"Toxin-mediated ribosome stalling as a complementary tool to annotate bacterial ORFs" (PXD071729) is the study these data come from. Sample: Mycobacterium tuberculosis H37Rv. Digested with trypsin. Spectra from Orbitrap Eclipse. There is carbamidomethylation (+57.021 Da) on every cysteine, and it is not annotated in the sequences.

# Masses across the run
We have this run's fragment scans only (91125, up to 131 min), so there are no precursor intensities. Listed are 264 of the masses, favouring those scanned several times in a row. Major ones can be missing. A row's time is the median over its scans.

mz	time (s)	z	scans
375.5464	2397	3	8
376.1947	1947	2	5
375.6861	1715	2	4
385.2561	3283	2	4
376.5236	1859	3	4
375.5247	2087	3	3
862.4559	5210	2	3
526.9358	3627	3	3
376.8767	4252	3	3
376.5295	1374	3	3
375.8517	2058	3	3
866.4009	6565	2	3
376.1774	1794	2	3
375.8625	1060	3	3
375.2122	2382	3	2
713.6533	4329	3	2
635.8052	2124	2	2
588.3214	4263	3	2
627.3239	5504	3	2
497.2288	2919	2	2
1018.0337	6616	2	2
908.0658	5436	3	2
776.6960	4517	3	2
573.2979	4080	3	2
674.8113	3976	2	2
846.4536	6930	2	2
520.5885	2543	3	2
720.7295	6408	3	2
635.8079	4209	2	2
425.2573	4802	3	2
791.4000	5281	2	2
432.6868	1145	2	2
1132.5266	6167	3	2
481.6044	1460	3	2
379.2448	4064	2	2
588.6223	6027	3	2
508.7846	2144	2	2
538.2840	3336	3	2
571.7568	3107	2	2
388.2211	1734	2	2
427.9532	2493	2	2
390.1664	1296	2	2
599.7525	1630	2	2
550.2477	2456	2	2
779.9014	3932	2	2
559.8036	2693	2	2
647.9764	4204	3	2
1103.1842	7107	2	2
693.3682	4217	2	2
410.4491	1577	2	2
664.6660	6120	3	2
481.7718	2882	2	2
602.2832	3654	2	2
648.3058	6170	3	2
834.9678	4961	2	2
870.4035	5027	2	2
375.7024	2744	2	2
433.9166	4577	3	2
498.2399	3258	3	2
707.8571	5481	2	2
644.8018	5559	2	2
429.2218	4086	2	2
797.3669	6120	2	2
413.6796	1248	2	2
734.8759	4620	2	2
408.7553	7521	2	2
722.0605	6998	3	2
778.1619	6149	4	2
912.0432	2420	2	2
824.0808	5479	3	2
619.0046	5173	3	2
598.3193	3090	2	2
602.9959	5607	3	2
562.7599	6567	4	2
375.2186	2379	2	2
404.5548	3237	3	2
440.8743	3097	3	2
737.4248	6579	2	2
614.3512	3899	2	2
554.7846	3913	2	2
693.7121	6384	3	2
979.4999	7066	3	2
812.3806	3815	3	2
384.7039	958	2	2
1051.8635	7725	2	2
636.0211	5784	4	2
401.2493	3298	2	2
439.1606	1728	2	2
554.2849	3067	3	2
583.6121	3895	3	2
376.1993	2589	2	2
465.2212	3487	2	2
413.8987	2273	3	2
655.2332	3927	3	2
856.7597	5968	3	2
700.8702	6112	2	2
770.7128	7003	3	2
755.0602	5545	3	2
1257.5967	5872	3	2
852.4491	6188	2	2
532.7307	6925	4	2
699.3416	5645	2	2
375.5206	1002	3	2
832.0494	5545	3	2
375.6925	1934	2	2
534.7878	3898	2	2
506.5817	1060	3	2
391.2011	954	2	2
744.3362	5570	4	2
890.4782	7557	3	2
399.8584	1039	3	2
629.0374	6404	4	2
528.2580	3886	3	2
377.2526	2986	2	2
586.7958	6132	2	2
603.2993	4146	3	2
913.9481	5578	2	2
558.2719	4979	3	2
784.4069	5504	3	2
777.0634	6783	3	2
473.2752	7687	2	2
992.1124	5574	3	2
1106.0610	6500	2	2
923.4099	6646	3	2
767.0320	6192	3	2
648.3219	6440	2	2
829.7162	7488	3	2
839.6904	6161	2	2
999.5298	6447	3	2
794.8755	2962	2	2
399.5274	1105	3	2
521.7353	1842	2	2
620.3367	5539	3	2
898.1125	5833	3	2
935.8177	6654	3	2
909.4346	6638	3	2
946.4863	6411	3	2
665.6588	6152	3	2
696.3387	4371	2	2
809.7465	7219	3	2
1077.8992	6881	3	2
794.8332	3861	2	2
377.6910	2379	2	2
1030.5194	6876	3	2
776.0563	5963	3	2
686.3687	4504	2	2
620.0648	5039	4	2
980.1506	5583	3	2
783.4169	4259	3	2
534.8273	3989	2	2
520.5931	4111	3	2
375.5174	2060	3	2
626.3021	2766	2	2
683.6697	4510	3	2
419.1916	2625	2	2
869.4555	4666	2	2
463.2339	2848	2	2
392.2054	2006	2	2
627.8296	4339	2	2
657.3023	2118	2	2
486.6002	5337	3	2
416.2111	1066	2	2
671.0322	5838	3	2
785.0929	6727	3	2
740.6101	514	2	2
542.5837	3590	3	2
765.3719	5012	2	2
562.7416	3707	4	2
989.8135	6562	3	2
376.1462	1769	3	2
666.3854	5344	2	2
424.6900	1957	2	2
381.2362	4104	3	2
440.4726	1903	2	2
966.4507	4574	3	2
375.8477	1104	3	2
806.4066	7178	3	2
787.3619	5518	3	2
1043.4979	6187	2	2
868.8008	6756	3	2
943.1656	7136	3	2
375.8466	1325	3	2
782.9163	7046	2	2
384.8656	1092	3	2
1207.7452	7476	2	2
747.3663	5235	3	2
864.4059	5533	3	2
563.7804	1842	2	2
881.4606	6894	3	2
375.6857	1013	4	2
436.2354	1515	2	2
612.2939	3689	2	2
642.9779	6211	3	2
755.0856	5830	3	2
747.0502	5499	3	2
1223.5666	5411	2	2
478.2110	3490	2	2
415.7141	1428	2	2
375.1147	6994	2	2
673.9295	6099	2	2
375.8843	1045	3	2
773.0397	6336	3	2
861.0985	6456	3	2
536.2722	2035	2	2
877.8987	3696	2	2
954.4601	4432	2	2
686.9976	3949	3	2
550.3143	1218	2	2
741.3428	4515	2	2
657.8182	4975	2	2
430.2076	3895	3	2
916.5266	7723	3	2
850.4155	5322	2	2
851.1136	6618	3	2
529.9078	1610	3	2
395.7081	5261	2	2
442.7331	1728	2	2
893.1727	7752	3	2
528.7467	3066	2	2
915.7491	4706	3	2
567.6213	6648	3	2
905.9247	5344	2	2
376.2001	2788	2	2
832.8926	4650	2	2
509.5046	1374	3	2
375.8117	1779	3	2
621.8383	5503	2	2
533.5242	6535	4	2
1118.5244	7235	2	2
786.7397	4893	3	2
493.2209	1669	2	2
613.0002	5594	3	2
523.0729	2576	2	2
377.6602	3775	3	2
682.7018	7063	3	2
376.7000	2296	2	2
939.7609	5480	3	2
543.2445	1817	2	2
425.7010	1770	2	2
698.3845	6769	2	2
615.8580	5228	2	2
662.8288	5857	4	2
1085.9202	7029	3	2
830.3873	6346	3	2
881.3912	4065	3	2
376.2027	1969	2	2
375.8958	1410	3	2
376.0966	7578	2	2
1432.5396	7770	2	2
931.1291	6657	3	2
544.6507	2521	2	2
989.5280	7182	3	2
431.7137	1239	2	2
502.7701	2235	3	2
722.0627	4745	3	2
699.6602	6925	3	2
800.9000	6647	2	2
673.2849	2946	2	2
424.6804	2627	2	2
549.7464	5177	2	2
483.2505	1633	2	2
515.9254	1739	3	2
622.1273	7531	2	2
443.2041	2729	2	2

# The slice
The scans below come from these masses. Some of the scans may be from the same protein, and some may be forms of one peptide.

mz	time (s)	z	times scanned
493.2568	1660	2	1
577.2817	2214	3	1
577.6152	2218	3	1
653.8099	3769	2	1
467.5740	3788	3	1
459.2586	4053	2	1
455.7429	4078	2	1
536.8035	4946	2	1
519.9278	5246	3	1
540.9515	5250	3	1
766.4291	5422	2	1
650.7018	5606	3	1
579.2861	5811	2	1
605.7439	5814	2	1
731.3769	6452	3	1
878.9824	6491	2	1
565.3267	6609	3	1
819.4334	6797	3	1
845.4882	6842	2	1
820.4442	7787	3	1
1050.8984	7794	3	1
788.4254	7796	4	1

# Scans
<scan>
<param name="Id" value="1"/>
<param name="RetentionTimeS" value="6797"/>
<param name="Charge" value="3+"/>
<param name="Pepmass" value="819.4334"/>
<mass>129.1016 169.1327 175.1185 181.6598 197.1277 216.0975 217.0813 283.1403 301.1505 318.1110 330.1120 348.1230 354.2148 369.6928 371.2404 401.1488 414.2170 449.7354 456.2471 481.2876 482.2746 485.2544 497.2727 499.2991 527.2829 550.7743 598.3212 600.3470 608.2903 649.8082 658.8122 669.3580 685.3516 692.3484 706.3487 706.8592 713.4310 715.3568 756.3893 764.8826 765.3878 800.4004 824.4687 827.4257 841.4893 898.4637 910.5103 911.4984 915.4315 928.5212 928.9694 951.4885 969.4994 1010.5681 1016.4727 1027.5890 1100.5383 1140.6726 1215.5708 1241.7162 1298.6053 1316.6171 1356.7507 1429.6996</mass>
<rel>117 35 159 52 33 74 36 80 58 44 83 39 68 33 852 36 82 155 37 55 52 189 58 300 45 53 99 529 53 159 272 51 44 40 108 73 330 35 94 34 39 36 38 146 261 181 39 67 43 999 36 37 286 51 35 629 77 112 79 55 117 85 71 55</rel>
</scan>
Rank 1: DGKPVTSAAAAMDTLVSQLTQPVR
Estimated probability: 0.99
Source protein: Malonyl CoA-acyl carrier protein transacylase (fabD, P9WNG5)
Assignments: 169.1327 is internal PV-CO, 175.1185 is y1, 197.1277 is internal PV, 216.0975 is internal SQ, 217.0813 is internal DT, 283.1403 is b3-H2O, 301.1505 is b3, 318.1110 is internal AMD, 330.1120 is internal MDT-H2O, 348.1230 is internal MDT, 354.2148 is y3-NH3, 369.6928 is b8-H2O²⁺, 371.2404 is y3, 414.2170 is b9²⁺, 449.7354 is b10²⁺, 456.2471 is y8-NH3²⁺, 481.2876 is y4-H2O, 482.2746 is y4-NH3, 485.2544 is b11²⁺, 497.2727 is b5, 499.2991 is y4, 527.2829 is internal PVTSAA, 550.7743 is b12²⁺, 598.3212 is b6, 600.3470 is y5, 608.2903 is b13²⁺, 649.8082 is b14-H2O²⁺, 658.8122 is b14²⁺, 685.3516 is b7, 706.3487 is b15-H2O²⁺, 713.4310 is y6, 715.3568 is b15²⁺, 756.3893 is b8, 764.8826 is b16²⁺, 765.3878 is b16²⁺ M+1, 824.4687 is y7-NH3, 827.4257 is b9, 841.4893 is y7, 898.4637 is b10, 910.5103 is y8-H2O, 911.4984 is y8-NH3, 928.5212 is y8, 928.9694 is b19²⁺, 951.4885 is b11-H2O, 969.4994 is b11, 1010.5681 is y9-NH3, 1027.5890 is y9, 1100.5383 is b12, 1140.6726 is y10, 1215.5708 is b13, 1241.7162 is y11, 1298.6053 is b14-H2O, 1316.6171 is b14, 1356.7507 is y12, 1429.6996 is b15

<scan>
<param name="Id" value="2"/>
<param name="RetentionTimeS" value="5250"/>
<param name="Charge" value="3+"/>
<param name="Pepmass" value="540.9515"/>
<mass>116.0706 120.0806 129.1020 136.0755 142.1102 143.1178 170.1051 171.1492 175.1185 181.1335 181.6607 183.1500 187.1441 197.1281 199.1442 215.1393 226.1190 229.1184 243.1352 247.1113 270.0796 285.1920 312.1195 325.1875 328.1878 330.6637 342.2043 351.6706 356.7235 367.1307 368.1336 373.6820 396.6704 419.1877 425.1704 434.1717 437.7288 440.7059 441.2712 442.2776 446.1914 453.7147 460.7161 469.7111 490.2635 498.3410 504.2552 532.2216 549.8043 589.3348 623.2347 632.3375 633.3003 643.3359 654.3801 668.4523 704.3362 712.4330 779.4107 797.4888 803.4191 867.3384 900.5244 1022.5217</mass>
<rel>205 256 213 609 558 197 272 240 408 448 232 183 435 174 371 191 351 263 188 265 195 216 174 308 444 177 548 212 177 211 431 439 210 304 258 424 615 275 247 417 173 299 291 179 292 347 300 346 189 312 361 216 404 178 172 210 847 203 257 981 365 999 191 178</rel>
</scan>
Rank 1: none found

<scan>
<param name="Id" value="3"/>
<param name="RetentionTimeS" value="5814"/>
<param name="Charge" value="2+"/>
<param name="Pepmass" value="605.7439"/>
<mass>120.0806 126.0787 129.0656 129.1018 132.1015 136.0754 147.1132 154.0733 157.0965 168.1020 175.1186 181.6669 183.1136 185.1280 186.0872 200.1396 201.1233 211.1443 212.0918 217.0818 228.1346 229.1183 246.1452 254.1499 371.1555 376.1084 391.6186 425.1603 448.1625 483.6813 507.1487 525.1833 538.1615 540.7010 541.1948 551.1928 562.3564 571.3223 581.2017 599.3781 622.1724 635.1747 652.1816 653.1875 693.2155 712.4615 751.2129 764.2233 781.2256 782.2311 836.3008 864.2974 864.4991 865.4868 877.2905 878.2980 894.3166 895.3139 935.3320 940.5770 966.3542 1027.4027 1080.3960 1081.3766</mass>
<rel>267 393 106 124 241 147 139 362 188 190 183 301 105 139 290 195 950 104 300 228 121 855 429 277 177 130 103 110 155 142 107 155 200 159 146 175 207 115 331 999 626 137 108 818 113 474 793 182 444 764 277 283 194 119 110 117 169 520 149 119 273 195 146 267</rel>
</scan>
Rank 1: SPADLDELANL plus an iron(III) ion in place of three protons (+52.911 Da), site not determined
Estimated probability: 0.90
Source protein: Malonyl CoA-acyl carrier protein transacylase (fabD, P9WNG5)
Assignments: 132.1015 is y1, 157.0965 is a2, 228.1346 is a3, 229.1183 is y2-NH3, 246.1452 is y2, 371.1555 is b4, 652.1816 is b6, 781.2256 is b7, 894.3166 is b8

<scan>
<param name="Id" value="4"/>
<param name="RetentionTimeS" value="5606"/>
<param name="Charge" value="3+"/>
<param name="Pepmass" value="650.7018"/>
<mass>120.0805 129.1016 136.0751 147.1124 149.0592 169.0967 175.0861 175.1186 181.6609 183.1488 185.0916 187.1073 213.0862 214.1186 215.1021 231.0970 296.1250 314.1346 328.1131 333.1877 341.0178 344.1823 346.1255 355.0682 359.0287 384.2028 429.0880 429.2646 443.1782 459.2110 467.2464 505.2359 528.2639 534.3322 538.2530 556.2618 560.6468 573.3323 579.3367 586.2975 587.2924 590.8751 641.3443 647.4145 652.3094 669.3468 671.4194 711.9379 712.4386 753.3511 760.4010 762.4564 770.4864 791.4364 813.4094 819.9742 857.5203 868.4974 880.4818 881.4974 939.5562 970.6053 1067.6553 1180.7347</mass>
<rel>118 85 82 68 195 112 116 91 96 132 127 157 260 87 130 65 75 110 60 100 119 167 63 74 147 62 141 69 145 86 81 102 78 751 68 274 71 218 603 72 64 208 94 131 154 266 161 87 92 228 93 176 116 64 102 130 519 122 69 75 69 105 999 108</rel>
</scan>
Rank 1: VDPDTELLPISVVRPATK
Estimated probability: 0.99
Source protein: tRNA (guanine-N(7)-)-methyltransferase (trmB, P9WFY9)
Assignments: 129.1016 is y1-H2O, 147.1124 is y1, 169.0967 is internal PA, 185.0916 is internal DP-CO, 187.1073 is a2, 213.0862 is internal DP, 215.1021 is b2, 231.0970 is internal TE, 296.1250 is internal PDT-H2O, 314.1346 is internal PDT, 328.1131 is internal DPD, 344.1823 is internal TEL, 346.1255 is internal DTE, 429.2646 is y8²⁺, 443.1782 is internal PDTE, 459.2110 is internal DTEL, 534.3322 is y10²⁺, 556.2618 is internal PDTEL, 579.3367 is y16³⁺, 590.8751 is y11²⁺, 647.4145 is y12²⁺, 669.3468 is internal PDTELL, 671.4194 is y6, 711.9379 is y13²⁺, 712.4386 is y13²⁺ M+1, 762.4564 is y14²⁺, 770.4864 is y7, 819.9742 is y15²⁺, 857.5203 is y8, 868.4974 is y16²⁺, 970.6053 is y9, 1067.6553 is y10, 1180.7347 is y11

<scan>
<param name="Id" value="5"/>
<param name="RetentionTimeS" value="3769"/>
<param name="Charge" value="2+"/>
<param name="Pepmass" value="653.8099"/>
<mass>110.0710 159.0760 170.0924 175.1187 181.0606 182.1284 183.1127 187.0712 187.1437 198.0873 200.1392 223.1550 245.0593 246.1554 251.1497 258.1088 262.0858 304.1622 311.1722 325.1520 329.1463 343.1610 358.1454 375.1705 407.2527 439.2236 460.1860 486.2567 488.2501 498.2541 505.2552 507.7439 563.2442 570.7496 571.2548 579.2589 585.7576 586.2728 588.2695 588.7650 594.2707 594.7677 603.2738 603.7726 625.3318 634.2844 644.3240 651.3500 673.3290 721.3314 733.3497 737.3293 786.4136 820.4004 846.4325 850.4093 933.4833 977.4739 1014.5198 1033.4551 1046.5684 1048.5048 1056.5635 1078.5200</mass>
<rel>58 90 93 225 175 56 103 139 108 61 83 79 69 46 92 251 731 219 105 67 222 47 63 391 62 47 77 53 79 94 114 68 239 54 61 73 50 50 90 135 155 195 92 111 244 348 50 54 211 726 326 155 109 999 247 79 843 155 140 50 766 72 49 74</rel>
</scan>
Rank 1: DAAAMLVAGSDER at M+1
Estimated probability: 0.90
Source protein: Probable oxidoreductase (Rv1257c, Q11061)
Assignments: 159.0760 is a2, 175.1187 is y1, 187.0712 is b2, 258.1088 is b3, 304.1622 is y2, 329.1463 is b4, 460.1860 is b5, 563.2442 is y5, 634.2844 is y6, 733.3497 is y7, 846.4325 is y8, 977.4739 is y9, 1048.5048 is y10
Probably co-isolated: NM(ox)LLVSECVAR/2 at m/z 654.33, with 246.1554 is y2, 262.0858 is b2, 375.1705 is b3, 505.2552 is y4, 721.3314 is y6, 820.4004 is y7, 933.4833 is y8, 1046.5684 is y9

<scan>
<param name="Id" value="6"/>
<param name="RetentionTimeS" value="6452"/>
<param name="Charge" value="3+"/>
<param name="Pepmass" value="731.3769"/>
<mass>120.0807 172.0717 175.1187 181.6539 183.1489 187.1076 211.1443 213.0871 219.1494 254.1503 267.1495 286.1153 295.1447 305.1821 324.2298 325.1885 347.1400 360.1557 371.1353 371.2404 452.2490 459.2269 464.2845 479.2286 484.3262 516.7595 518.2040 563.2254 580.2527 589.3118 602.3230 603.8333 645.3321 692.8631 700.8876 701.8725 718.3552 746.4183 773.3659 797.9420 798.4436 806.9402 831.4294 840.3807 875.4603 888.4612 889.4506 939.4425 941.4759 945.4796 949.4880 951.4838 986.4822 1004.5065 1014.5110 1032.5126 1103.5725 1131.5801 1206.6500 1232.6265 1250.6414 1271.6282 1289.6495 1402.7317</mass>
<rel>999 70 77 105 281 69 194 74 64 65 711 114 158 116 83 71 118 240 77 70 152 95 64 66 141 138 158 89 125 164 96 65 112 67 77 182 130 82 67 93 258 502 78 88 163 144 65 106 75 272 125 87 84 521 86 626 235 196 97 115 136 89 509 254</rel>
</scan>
Rank 1: FFNGNPILGTVSGGLEHFTGK
Estimated probability: 0.99
Source protein: Conserved protein (Rv3311, O53362)
Assignments: 120.0807 is immonium F, 172.0717 is internal NG, 183.1489 is internal PI-CO, 187.1076 is y2-NH3, 211.1443 is internal PI, 267.1495 is a2, 286.1153 is internal NGN, 295.1447 is b2, 305.1821 is y3, 324.2298 is internal PIL, 325.1885 is internal NPI, 452.2490 is y4, 516.7595 is y10²⁺, 563.2254 is b5-NH3, 580.2527 is b5, 589.3118 is y5, 645.3321 is y13²⁺, 692.8631 is y14-H2O²⁺, 701.8725 is y14²⁺, 718.3552 is y6, 773.3659 is b7-NH3, 797.9420 is y16-H2O²⁺, 806.9402 is y16²⁺, 831.4294 is y7, 888.4612 is y8, 945.4796 is y9, 949.4880 is y19²⁺, 986.4822 is b19-NH3²⁺, 1014.5110 is y10-H2O, 1032.5126 is y10, 1131.5801 is y11, 1232.6265 is y12, 1271.6282 is y13-H2O, 1289.6495 is y13, 1402.7317 is y14

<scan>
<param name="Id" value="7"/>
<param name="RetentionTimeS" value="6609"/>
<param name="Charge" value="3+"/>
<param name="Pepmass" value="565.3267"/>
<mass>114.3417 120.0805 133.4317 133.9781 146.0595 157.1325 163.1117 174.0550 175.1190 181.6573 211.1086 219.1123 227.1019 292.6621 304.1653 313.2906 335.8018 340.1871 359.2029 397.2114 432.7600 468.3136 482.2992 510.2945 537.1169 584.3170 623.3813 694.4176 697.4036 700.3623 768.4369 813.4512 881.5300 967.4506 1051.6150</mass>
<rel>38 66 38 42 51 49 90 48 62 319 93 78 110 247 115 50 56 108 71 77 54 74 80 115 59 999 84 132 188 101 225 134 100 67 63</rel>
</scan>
Rank 1: LW(kyn)PELGLLALPQSPR
Estimated probability: 0.85
Source protein: tRNA (guanine-N(7)-)-methyltransferase (trmB, P9WFY9)
Assignments: 175.1190 is y1, 227.1019 is internal PE, 292.6621 is y5²⁺, 304.1653 is b2, 340.1871 is internal PEL, 359.2029 is y3, 397.2114 is internal PELG, 510.2945 is internal PELGL, 584.3170 is y5, 623.3813 is internal PELGLL, 697.4036 is y6, 700.3623 is b6, 768.4369 is y7, 813.4512 is b7, 881.5300 is y8, 1051.6150 is y10

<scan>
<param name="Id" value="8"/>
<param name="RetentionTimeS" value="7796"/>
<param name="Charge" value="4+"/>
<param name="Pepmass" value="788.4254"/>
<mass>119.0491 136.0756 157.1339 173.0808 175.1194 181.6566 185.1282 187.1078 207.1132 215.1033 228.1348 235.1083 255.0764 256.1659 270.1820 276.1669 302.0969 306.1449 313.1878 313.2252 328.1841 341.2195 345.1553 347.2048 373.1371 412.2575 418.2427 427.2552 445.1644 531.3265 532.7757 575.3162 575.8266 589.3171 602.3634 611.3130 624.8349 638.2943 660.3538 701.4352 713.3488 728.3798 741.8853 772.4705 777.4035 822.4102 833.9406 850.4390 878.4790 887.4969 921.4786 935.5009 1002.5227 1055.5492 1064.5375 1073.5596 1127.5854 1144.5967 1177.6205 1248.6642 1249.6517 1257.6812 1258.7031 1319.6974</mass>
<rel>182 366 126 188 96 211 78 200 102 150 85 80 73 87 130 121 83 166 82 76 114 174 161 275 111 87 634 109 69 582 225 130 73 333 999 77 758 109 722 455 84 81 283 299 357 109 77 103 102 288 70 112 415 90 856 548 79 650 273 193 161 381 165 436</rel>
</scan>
Rank 1: DVIVAGHSVGEIAAYAIAGVIAADDAVALAATR
Estimated probability: 0.99
Source protein: Malonyl CoA-acyl carrier protein transacylase (fabD, P9WNG5)
Assignments: 136.0756 is immonium Y, 157.1339 is internal IA-CO, 175.1194 is y1, 185.1282 is internal IA, 187.1078 is a2, 207.1132 is internal AY-CO, 215.1033 is b2, 228.1348 is internal VAG, 235.1083 is internal AY, 256.1659 is internal IAA, 270.1820 is internal GVI, 276.1669 is y2, 302.0969 is internal ADD, 306.1449 is internal AAY, 313.1878 is internal AIAG, 328.1841 is b3, 341.2195 is internal IVAG, 347.2048 is y3, 373.1371 is internal AADD, 418.2427 is y4, 427.2552 is b4, 531.3265 is y5, 532.7757 is b11²⁺, 589.3171 is b12²⁺, 602.3634 is y6, 624.8349 is b13²⁺, 660.3538 is b14²⁺, 701.4352 is y7, 741.8853 is b15²⁺, 772.4705 is y8, 777.4035 is b16²⁺, 833.9406 is b17²⁺, 878.4790 is b9, 887.4969 is y9, 935.5009 is b10, 1002.5227 is y10, 1055.5492 is y11-H2O, 1064.5375 is b11, 1073.5596 is y11, 1144.5967 is y12, 1177.6205 is b12, 1248.6642 is b13, 1257.6812 is y13, 1319.6974 is b14

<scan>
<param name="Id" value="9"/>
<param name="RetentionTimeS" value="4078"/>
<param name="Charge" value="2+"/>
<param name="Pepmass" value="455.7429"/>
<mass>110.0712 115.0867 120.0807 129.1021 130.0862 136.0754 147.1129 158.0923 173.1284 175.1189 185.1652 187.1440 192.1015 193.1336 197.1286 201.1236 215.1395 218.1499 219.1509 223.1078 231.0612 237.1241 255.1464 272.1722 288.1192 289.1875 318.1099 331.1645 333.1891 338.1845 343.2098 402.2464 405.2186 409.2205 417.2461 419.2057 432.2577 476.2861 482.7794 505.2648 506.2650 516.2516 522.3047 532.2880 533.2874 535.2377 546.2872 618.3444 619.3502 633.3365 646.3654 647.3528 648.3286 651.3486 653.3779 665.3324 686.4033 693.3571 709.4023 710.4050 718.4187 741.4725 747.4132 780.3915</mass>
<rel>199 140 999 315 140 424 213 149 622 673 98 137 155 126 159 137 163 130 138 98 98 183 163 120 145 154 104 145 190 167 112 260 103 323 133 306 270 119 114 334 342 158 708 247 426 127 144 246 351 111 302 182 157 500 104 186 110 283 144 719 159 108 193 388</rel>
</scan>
Rank 1: YTLW(kyn)APR
Estimated probability: 0.90
Source protein: Conserved protein (Rv3311, O53362)
Assignments: 136.0754 is immonium Y, 158.0923 is y1-NH3, 175.1189 is y1, 237.1241 is a2, 255.1464 is y2-NH3, 272.1722 is y2, 343.2098 is y3, 516.2516 is y4-NH3, 533.2874 is y4, 646.3654 is y5, 747.4132 is y6

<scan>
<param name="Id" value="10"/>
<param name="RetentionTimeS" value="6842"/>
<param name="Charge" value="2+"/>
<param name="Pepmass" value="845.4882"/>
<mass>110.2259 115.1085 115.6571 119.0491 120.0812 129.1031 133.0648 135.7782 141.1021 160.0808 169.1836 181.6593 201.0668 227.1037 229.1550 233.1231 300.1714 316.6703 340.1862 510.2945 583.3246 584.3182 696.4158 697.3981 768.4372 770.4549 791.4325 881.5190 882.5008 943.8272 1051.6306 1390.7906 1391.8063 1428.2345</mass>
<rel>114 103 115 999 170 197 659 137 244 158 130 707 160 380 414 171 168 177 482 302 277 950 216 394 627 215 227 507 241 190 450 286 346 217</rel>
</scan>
Compared with scan 7, the neutral mass is about 4.00 Da lighter. Shared peaks include scan 7's y5, y6, y7, y8 and y10. Moved by the same mass: that scan's b2 to 300.1714.
Rank 1: LWPELGLLALPQSPR
Estimated probability: 0.90
Source protein: tRNA (guanine-N(7)-)-methyltransferase (trmB, P9WFY9)
Assignments: 300.1714 is b2, 340.1862 is internal PEL, 510.2945 is internal PELGL, 584.3182 is y5, 697.3981 is y6, 768.4372 is y7, 791.4325 is b7-H2O, 881.5190 is y8, 1051.6306 is y10, 1390.7906 is y13

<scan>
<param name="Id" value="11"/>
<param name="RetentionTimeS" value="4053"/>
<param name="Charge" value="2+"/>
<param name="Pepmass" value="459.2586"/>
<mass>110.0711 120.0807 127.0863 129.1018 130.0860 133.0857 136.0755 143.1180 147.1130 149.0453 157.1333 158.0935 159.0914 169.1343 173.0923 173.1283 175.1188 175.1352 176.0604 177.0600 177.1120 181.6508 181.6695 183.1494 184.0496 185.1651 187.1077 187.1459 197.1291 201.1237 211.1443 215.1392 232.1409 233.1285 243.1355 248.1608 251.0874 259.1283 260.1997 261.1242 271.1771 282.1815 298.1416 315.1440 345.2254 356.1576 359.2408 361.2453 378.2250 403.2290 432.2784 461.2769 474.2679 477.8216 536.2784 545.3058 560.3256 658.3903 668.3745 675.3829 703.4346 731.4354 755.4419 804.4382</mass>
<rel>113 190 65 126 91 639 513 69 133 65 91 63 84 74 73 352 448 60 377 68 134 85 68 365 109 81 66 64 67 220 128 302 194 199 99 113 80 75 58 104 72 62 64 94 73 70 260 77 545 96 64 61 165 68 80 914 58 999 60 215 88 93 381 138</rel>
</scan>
Rank 1: LEGWAITK
Estimated probability: 0.90
Source protein: RNA-binding protein (Rv1976c, O53977)
Assignments: 129.1018 is y1-H2O, 130.0860 is y1-NH3, 147.1130 is y1, 159.0914 is immonium W, 215.1392 is a2, 243.1355 is b2, 248.1608 is y2, 361.2453 is y3, 432.2784 is y4, 675.3829 is y6
Probably co-isolated: YPLADALR/2 at m/z 459.76, with 175.1188 is y1, 261.1242 is b2, 359.2408 is y3, 474.2679 is y4, 545.3058 is y5, 658.3903 is y6, 755.4419 is y7

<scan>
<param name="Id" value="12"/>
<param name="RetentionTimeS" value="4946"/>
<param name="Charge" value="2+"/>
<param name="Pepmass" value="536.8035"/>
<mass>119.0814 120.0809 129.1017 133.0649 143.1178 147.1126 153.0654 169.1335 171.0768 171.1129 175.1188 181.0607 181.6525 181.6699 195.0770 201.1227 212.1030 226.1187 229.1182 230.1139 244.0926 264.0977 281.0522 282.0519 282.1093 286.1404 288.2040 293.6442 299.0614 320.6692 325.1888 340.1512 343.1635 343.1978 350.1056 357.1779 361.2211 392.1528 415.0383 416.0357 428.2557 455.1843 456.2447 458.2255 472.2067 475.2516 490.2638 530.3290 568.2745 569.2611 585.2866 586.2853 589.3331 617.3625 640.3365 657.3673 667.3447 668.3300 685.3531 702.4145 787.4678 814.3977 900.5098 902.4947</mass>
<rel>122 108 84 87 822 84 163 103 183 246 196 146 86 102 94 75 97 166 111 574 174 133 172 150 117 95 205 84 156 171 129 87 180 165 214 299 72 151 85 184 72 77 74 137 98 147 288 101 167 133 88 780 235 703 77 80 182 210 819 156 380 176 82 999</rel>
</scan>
Rank 1: AVDGISLELR
Estimated probability: 0.99
Source protein: Oligopeptide transport ATP-binding protein OppD (oppD, P9WQJ5)
Assignments: 143.1178 is a2, 171.1129 is b2, 175.1188 is y1, 286.1404 is b3, 288.2040 is y2, 343.1635 is b4, 456.2447 is b5, 530.3290 is y4, 617.3625 is y5, 787.4678 is y7, 902.4947 is y8

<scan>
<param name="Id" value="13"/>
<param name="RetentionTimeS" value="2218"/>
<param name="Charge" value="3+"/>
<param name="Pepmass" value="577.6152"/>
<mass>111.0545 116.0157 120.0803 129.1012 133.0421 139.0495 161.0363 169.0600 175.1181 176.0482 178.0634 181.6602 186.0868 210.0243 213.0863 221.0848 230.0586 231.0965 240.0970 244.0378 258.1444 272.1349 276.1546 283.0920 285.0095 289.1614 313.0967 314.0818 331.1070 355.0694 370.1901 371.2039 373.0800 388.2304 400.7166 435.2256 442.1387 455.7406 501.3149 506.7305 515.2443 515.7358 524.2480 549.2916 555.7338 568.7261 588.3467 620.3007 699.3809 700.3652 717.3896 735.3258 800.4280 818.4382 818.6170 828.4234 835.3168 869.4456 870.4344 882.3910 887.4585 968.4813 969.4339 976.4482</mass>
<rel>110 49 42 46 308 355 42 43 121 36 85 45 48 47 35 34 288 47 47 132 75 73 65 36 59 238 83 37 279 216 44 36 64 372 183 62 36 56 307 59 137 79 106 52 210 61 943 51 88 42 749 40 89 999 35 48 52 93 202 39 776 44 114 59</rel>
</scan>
Rank 1: AGGAGQQYGAHLGARCR at M+1
Estimated probability: 0.25
Source protein: Uncharacterized protein (ERS007657_02462, A0A655E334), if the peptide is right
Assignments: 111.0545 is b2-H2O, 133.0421 is immonium C(cam), 175.1181 is y1, 186.0868 is b3, 435.2256 is y7²⁺, 620.3007 is b14²⁺, 869.4456 is y7

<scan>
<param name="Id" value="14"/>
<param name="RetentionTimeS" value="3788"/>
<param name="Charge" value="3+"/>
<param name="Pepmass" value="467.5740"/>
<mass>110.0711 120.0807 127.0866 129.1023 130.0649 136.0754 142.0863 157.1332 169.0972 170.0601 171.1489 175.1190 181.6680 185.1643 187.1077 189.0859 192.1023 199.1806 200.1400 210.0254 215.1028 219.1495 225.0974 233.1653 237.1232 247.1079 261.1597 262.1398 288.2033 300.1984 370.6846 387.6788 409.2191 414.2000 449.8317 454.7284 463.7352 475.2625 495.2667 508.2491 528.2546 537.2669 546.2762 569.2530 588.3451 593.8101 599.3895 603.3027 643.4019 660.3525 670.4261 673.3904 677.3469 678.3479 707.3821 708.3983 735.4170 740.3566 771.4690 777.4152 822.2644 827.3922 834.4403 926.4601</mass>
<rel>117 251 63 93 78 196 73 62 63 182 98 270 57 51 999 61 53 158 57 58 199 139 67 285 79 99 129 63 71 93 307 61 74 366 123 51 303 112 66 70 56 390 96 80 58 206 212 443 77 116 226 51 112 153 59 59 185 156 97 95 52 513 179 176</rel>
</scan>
Rank 1: DVLFVSHGHFSR
Estimated probability: 0.99
Source protein: Acid phosphatase (gpm2, Q6MWZ7)
Assignments: 110.0711 is immonium H, 120.0807 is immonium F, 175.1190 is y1, 187.1077 is a2, 215.1028 is b2, 225.0974 is internal SH, 233.1653 is internal LF-CO, 261.1597 is internal LF, 370.6846 is y6²⁺, 409.2191 is y3, 414.2000 is y7²⁺, 454.7284 is y8-H2O²⁺, 463.7352 is y8²⁺, 475.2625 is b4, 537.2669 is y9²⁺, 546.2762 is y4, 593.8101 is y10²⁺, 603.3027 is y5, 740.3566 is y6, 827.3922 is y7, 926.4601 is y8

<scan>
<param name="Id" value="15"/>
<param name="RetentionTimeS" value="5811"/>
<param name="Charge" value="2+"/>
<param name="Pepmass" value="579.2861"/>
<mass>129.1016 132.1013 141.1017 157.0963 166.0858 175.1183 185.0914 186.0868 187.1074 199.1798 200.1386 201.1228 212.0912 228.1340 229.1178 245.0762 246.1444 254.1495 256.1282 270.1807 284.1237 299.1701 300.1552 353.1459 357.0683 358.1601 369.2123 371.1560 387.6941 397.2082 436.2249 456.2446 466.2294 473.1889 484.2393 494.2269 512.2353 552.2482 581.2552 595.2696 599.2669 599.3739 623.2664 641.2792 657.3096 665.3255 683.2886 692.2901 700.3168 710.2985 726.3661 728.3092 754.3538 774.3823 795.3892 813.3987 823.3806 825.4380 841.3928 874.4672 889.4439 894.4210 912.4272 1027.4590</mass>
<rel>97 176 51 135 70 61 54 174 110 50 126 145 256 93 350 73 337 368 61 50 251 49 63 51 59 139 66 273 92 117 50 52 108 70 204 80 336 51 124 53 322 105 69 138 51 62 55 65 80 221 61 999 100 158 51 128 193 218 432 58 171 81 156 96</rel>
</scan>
Relative to scan 3, the neutral mass is about 52.92 Da lighter. Shared peaks include that scan's b4, y1 and y2. Moved by the same mass: scan 3's b6 to 599.2669, b7 to 728.3092, b8 to 841.3928.
Rank 1: SPADLDELANL
Estimated probability: 0.99
Source protein: Malonyl CoA-acyl carrier protein transacylase (fabD, P9WNG5)
Assignments: 132.1013 is y1, 157.0963 is a2, 185.0914 is b2, 186.0868 is internal AN, 228.1340 is a3, 229.1178 is y2-NH3, 245.0762 is internal DE, 246.1444 is y2, 256.1282 is b3, 284.1237 is internal PAD, 299.1701 is y3-H2O, 300.1552 is y3-NH3, 353.1459 is b4-H2O, 358.1601 is internal LDE, 371.1560 is b4, 397.2082 is internal PADL, 456.2446 is a5, 466.2294 is b5-H2O, 473.1889 is internal DLDE, 484.2393 is b5, 512.2353 is internal PADLD, 581.2552 is b6-H2O, 599.2669 is b6, 641.2792 is internal PADLDE, 657.3096 is y6-NH3, 700.3168 is a7, 710.2985 is b7-H2O, 728.3092 is b7, 813.3987 is a8, 823.3806 is b8-H2O, 841.3928 is b8, 894.4210 is b9-H2O, 912.4272 is b9

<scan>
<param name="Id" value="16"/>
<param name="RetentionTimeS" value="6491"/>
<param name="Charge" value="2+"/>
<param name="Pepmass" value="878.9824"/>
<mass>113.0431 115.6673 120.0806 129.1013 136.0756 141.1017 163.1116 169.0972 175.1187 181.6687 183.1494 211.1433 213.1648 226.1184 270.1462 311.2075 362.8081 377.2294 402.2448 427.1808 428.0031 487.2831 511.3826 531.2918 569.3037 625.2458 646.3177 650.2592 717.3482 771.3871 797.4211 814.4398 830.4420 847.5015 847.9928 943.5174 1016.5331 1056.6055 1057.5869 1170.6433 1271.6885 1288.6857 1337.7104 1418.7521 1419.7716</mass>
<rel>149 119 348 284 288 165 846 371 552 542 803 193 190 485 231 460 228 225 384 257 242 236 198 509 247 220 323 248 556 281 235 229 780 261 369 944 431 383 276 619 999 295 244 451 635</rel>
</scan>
Rank 1: AGPIFTNLLLADEINR
Estimated probability: 0.99
Source protein: Probable methanol dehydrogenase transcriptional regulatory protein MoxR3 (moxR3, O53314)
Assignments: 120.0806 is immonium F, 175.1187 is y1, 183.1494 is internal PI-CO, 211.1433 is internal PI, 226.1184 is b3, 402.2448 is y3, 531.2918 is y4, 569.3037 is b6-H2O, 646.3177 is y5, 717.3482 is y6, 797.4211 is b8-NH3, 814.4398 is b8, 830.4420 is y7, 943.5174 is y8, 1056.6055 is y9, 1170.6433 is y10, 1271.6885 is y11, 1337.7104 is b13-H2O, 1418.7521 is y12

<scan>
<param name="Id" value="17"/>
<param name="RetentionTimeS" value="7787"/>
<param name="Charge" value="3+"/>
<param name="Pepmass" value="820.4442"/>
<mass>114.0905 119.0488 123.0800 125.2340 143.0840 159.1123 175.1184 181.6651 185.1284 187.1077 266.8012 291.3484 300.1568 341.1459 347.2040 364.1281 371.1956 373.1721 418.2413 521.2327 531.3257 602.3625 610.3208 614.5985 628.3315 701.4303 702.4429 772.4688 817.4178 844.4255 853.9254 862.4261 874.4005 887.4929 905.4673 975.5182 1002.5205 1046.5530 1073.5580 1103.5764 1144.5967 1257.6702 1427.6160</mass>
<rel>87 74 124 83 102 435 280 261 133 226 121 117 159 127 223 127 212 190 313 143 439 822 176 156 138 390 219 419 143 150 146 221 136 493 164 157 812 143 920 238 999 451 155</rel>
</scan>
Compared with scan 8, the neutral mass is about 691.36 Da lighter. Recurring here: that scan's y6, y7, y8, y9, y10, y11, y12 and y13. Moved by the same mass: scan 8's b11 to 373.1721 (b4 here), b14 to 628.3315 (b7 here).
Rank 1: SVGEIAAYAIAGVIAADDAVALAATR
Estimated probability: 0.99
Source protein: Malonyl CoA-acyl carrier protein transacylase (fabD, P9WNG5)
Assignments: 159.1123 is a2, 175.1184 is y1, 185.1284 is internal IA, 187.1077 is b2, 300.1568 is internal GEI, 347.2040 is y3, 371.1956 is internal GEIA, 373.1721 is b4, 418.2413 is y4, 531.3257 is y5, 602.3625 is y6, 610.3208 is b7-H2O, 628.3315 is b7, 701.4303 is y7, 772.4688 is y8, 844.4255 is b9-H2O, 862.4261 is b9, 887.4929 is y9, 975.5182 is b10, 1002.5205 is y10, 1046.5530 is b11, 1073.5580 is y11, 1103.5764 is b12, 1144.5967 is y12, 1257.6702 is y13

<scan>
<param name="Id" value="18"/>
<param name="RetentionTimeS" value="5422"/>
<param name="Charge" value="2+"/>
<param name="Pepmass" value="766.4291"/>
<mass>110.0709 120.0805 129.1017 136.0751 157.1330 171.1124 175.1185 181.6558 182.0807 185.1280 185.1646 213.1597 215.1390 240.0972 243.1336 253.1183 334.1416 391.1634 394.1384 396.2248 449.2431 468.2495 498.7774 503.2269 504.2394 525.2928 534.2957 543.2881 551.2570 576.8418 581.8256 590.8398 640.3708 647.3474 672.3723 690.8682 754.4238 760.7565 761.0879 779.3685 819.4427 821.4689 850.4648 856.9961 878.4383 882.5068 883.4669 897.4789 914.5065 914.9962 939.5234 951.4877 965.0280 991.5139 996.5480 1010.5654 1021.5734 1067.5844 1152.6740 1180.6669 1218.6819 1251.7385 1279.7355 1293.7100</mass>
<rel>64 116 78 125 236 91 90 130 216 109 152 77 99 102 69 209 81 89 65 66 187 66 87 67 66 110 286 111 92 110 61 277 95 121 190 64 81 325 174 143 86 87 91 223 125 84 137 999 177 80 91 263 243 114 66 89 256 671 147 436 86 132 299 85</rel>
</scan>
Rank 1: ALETTRPLGQLVAY
Estimated probability: 0.99
Source protein: Conserved protein (Rv3311, O53362)
Assignments: 136.0751 is immonium Y, 157.1330 is a2, 182.0807 is y1, 185.1280 is b2, 253.1183 is y2, 396.2248 is internal PLGQ, 525.2928 is b10-H2O²⁺, 534.2957 is b10²⁺, 590.8398 is b11²⁺, 640.3708 is b12²⁺, 672.3723 is b6, 882.5068 is b8, 939.5234 is b9, 1067.5844 is b10, 1152.6740 is a11, 1180.6669 is b11, 1218.6819 is y11, 1251.7385 is a12, 1279.7355 is b12

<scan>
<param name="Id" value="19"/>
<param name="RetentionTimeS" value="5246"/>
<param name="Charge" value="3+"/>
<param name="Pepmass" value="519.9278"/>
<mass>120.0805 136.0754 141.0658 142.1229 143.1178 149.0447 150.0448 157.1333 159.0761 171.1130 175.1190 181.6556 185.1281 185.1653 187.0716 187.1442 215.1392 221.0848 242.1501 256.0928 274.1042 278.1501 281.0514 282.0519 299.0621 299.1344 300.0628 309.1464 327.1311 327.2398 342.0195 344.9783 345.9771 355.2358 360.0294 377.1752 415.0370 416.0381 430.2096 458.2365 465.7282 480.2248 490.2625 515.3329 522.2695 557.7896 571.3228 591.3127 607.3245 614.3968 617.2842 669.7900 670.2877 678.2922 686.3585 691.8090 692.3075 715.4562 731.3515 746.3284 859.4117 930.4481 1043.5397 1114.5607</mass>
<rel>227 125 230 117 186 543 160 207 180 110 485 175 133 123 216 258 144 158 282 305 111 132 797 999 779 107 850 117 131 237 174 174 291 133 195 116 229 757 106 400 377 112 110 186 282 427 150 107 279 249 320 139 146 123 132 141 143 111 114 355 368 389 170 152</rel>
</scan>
Rank 1: ADSAVALALEHMSSR
Estimated probability: 0.99
Source protein: Acid phosphatase (gpm2, Q6MWZ7)
Assignments: 159.0761 is a2, 175.1190 is y1, 187.0716 is b2, 242.1501 is internal AVA, 256.0928 is b3-H2O, 274.1042 is b3, 309.1464 is y5²⁺, 327.1311 is b4-H2O, 355.2358 is internal AVAL, 430.2096 is y7²⁺, 465.7282 is y8²⁺, 480.2248 is y4, 522.2695 is y9²⁺, 557.7896 is y10²⁺, 607.3245 is y11²⁺, 617.2842 is y5, 686.3585 is y13²⁺, 746.3284 is y6, 859.4117 is y7, 930.4481 is y8, 1043.5397 is y9, 1114.5607 is y10

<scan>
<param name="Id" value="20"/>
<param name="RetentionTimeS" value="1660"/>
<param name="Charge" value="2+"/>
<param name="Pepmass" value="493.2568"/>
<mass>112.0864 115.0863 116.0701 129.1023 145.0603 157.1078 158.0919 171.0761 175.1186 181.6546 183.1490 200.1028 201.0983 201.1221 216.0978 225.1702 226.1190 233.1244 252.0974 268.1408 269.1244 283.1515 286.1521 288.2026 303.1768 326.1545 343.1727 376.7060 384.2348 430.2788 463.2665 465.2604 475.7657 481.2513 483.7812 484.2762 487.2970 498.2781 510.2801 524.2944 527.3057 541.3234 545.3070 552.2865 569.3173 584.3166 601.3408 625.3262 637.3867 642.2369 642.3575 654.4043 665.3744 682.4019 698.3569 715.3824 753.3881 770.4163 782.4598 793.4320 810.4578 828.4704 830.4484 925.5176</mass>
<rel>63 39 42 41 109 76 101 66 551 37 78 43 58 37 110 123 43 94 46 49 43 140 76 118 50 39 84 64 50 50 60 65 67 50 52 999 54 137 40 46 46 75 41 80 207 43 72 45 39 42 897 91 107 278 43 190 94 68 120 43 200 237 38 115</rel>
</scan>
Rank 1: SGAQPQEIR
Estimated probability: 0.99
Source protein: RNA-binding protein (Rv1976c, O53977)
Assignments: 112.0864 is immonium R-NH3, 145.0603 is b2, 157.1078 is y1-H2O, 158.0919 is y1-NH3, 175.1186 is y1, 216.0978 is b3, 288.2026 is y2, 376.7060 is y6-H2O²⁺, 545.3070 is y4, 625.3262 is y5-NH3, 642.3575 is y5, 753.3881 is y6-NH3, 770.4163 is y6
Probably co-isolated: RINNALQR/2 at m/z 492.79, with 303.1768 is y2, 384.2348 is b3, 487.2970 is y4, 498.2781 is b4, 569.3173 is b5, 601.3408 is y5, 682.4019 is b6, 715.3824 is y6, 810.4578 is b7, 828.4704 is y7

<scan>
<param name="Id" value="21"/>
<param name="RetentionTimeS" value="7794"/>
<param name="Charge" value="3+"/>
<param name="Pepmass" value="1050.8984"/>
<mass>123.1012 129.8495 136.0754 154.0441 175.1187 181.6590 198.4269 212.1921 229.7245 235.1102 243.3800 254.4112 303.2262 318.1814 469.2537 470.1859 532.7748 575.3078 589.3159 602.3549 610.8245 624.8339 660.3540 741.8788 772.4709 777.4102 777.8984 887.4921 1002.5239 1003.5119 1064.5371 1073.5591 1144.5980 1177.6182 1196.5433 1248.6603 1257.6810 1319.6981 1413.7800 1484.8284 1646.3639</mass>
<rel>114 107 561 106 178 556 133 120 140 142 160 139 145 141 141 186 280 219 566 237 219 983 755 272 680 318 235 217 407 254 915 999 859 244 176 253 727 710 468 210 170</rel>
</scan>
The same neutral mass as scan 8, at another charge and at about the same time. The peaks in common include scan 8's y1, y6, y8, y9, y10, y11, y12 and y13.
Rank 1: DVIVAGHSVGEIAAYAIAGVIAADDAVALAATR
Estimated probability: 0.98
Source protein: Malonyl CoA-acyl carrier protein transacylase (fabD, P9WNG5)
Assignments: 136.0754 is immonium Y, 175.1187 is y1, 235.1102 is internal AY, 532.7748 is b11²⁺, 589.3159 is b12²⁺, 602.3549 is y6, 624.8339 is b13²⁺, 660.3540 is b14²⁺, 741.8788 is b15²⁺, 772.4709 is y8, 777.4102 is b16²⁺, 887.4921 is y9, 1002.5239 is y10, 1064.5371 is b11, 1073.5591 is y11, 1144.5980 is y12, 1177.6182 is b12, 1248.6603 is b13, 1257.6810 is y13, 1319.6981 is b14, 1413.7800 is y15, 1484.8284 is y16

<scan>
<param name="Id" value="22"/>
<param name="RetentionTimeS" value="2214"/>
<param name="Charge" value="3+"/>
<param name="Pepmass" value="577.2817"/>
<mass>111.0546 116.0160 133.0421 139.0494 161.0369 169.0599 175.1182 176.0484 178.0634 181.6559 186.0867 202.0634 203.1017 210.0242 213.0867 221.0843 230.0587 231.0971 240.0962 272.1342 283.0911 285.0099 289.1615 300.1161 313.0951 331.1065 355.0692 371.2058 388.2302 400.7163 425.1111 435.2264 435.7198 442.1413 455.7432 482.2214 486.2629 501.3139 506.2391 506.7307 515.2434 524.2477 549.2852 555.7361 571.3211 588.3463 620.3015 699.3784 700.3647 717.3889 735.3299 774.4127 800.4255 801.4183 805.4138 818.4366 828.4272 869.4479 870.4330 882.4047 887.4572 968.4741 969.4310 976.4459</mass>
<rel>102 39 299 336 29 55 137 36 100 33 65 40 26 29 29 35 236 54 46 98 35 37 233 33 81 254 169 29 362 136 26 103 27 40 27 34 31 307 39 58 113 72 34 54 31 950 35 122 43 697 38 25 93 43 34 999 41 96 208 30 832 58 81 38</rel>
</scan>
Rank 1: AGGAGQQYGAHLGARCR
Estimated probability: 0.40
Source protein: Uncharacterized protein (ERS007657_02462, A0A655E334), if the peptide is right
Assignments: 111.0546 is b2-H2O, 133.0421 is immonium C(cam), 175.1182 is y1, 186.0867 is b3, 435.2264 is y7²⁺, 869.4479 is y7

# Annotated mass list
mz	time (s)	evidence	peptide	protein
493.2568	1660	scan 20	SGAQPQEIR	RNA-binding protein (O53977)
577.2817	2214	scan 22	AGGAGQQYGAHLGARCR (only a guess)	Uncharacterized protein (A0A655E334), if the peptide is right
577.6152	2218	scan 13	AGGAGQQYGAHLGARCR at M+1 (only a guess)	Uncharacterized protein (A0A655E334), if the peptide is right
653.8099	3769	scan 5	DAAAMLVAGSDER at M+1	Probable oxidoreductase (Q11061)
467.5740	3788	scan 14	DVLFVSHGHFSR	gpm2
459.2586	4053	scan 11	LEGWAITK	RNA-binding protein (O53977)
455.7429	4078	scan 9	YTLW(kyn)APR	Conserved protein (O53362)
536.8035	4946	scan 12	AVDGISLELR	oppD
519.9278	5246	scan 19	ADSAVALALEHMSSR	gpm2
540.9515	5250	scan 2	unknown	-
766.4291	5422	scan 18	ALETTRPLGQLVAY	Conserved protein (O53362)
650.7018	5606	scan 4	VDPDTELLPISVVRPATK	trmB
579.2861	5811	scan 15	SPADLDELANL	fabD
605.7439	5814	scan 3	SPADLDELANL plus an iron(III) ion in place of three protons (+52.911 Da), site not determined	fabD
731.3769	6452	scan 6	FFNGNPILGTVSGGLEHFTGK	Conserved protein (O53362)
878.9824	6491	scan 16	AGPIFTNLLLADEINR	moxR3
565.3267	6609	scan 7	LW(kyn)PELGLLALPQSPR	trmB
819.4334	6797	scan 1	DGKPVTSAAAAMDTLVSQLTQPVR	fabD
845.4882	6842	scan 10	LWPELGLLALPQSPR	trmB
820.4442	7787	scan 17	SVGEIAAYAIAGVIAADDAVALAATR	fabD
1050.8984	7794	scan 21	DVIVAGHSVGEIAAYAIAGVIAADDAVALAATR	fabD
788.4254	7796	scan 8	DVIVAGHSVGEIAAYAIAGVIAADDAVALAATR	fabD

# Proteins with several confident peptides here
- Scans 1, 3, 8, 15, 17 and 21: 4 peptides of Malonyl CoA-acyl carrier protein transacylase (fabD, P9WNG5). These scans cover residues 84-116, 226-249 and 292-302 of its 302 residues.
- Scans 4, 7 and 10: 2 peptides of tRNA (guanine-N(7)-)-methyltransferase (trmB, P9WFY9). These scans cover residues 49-63 and 216-233 of its 263 residues.
- Scans 6, 9 and 18: 3 peptides of Conserved protein (Rv3311, O53362). These scans cover residues 18-24, 131-151 and 372-385 of its 420 residues.
- Scans 11 and 20: 2 peptides of RNA-binding protein (Rv1976c, O53977). These scans cover residues 33-40 and 86-94 of its 135 residues.
- Scans 14 and 19: 2 peptides of Acid phosphatase (gpm2, Q6MWZ7). These scans cover residues 126-152 of its 203 residues.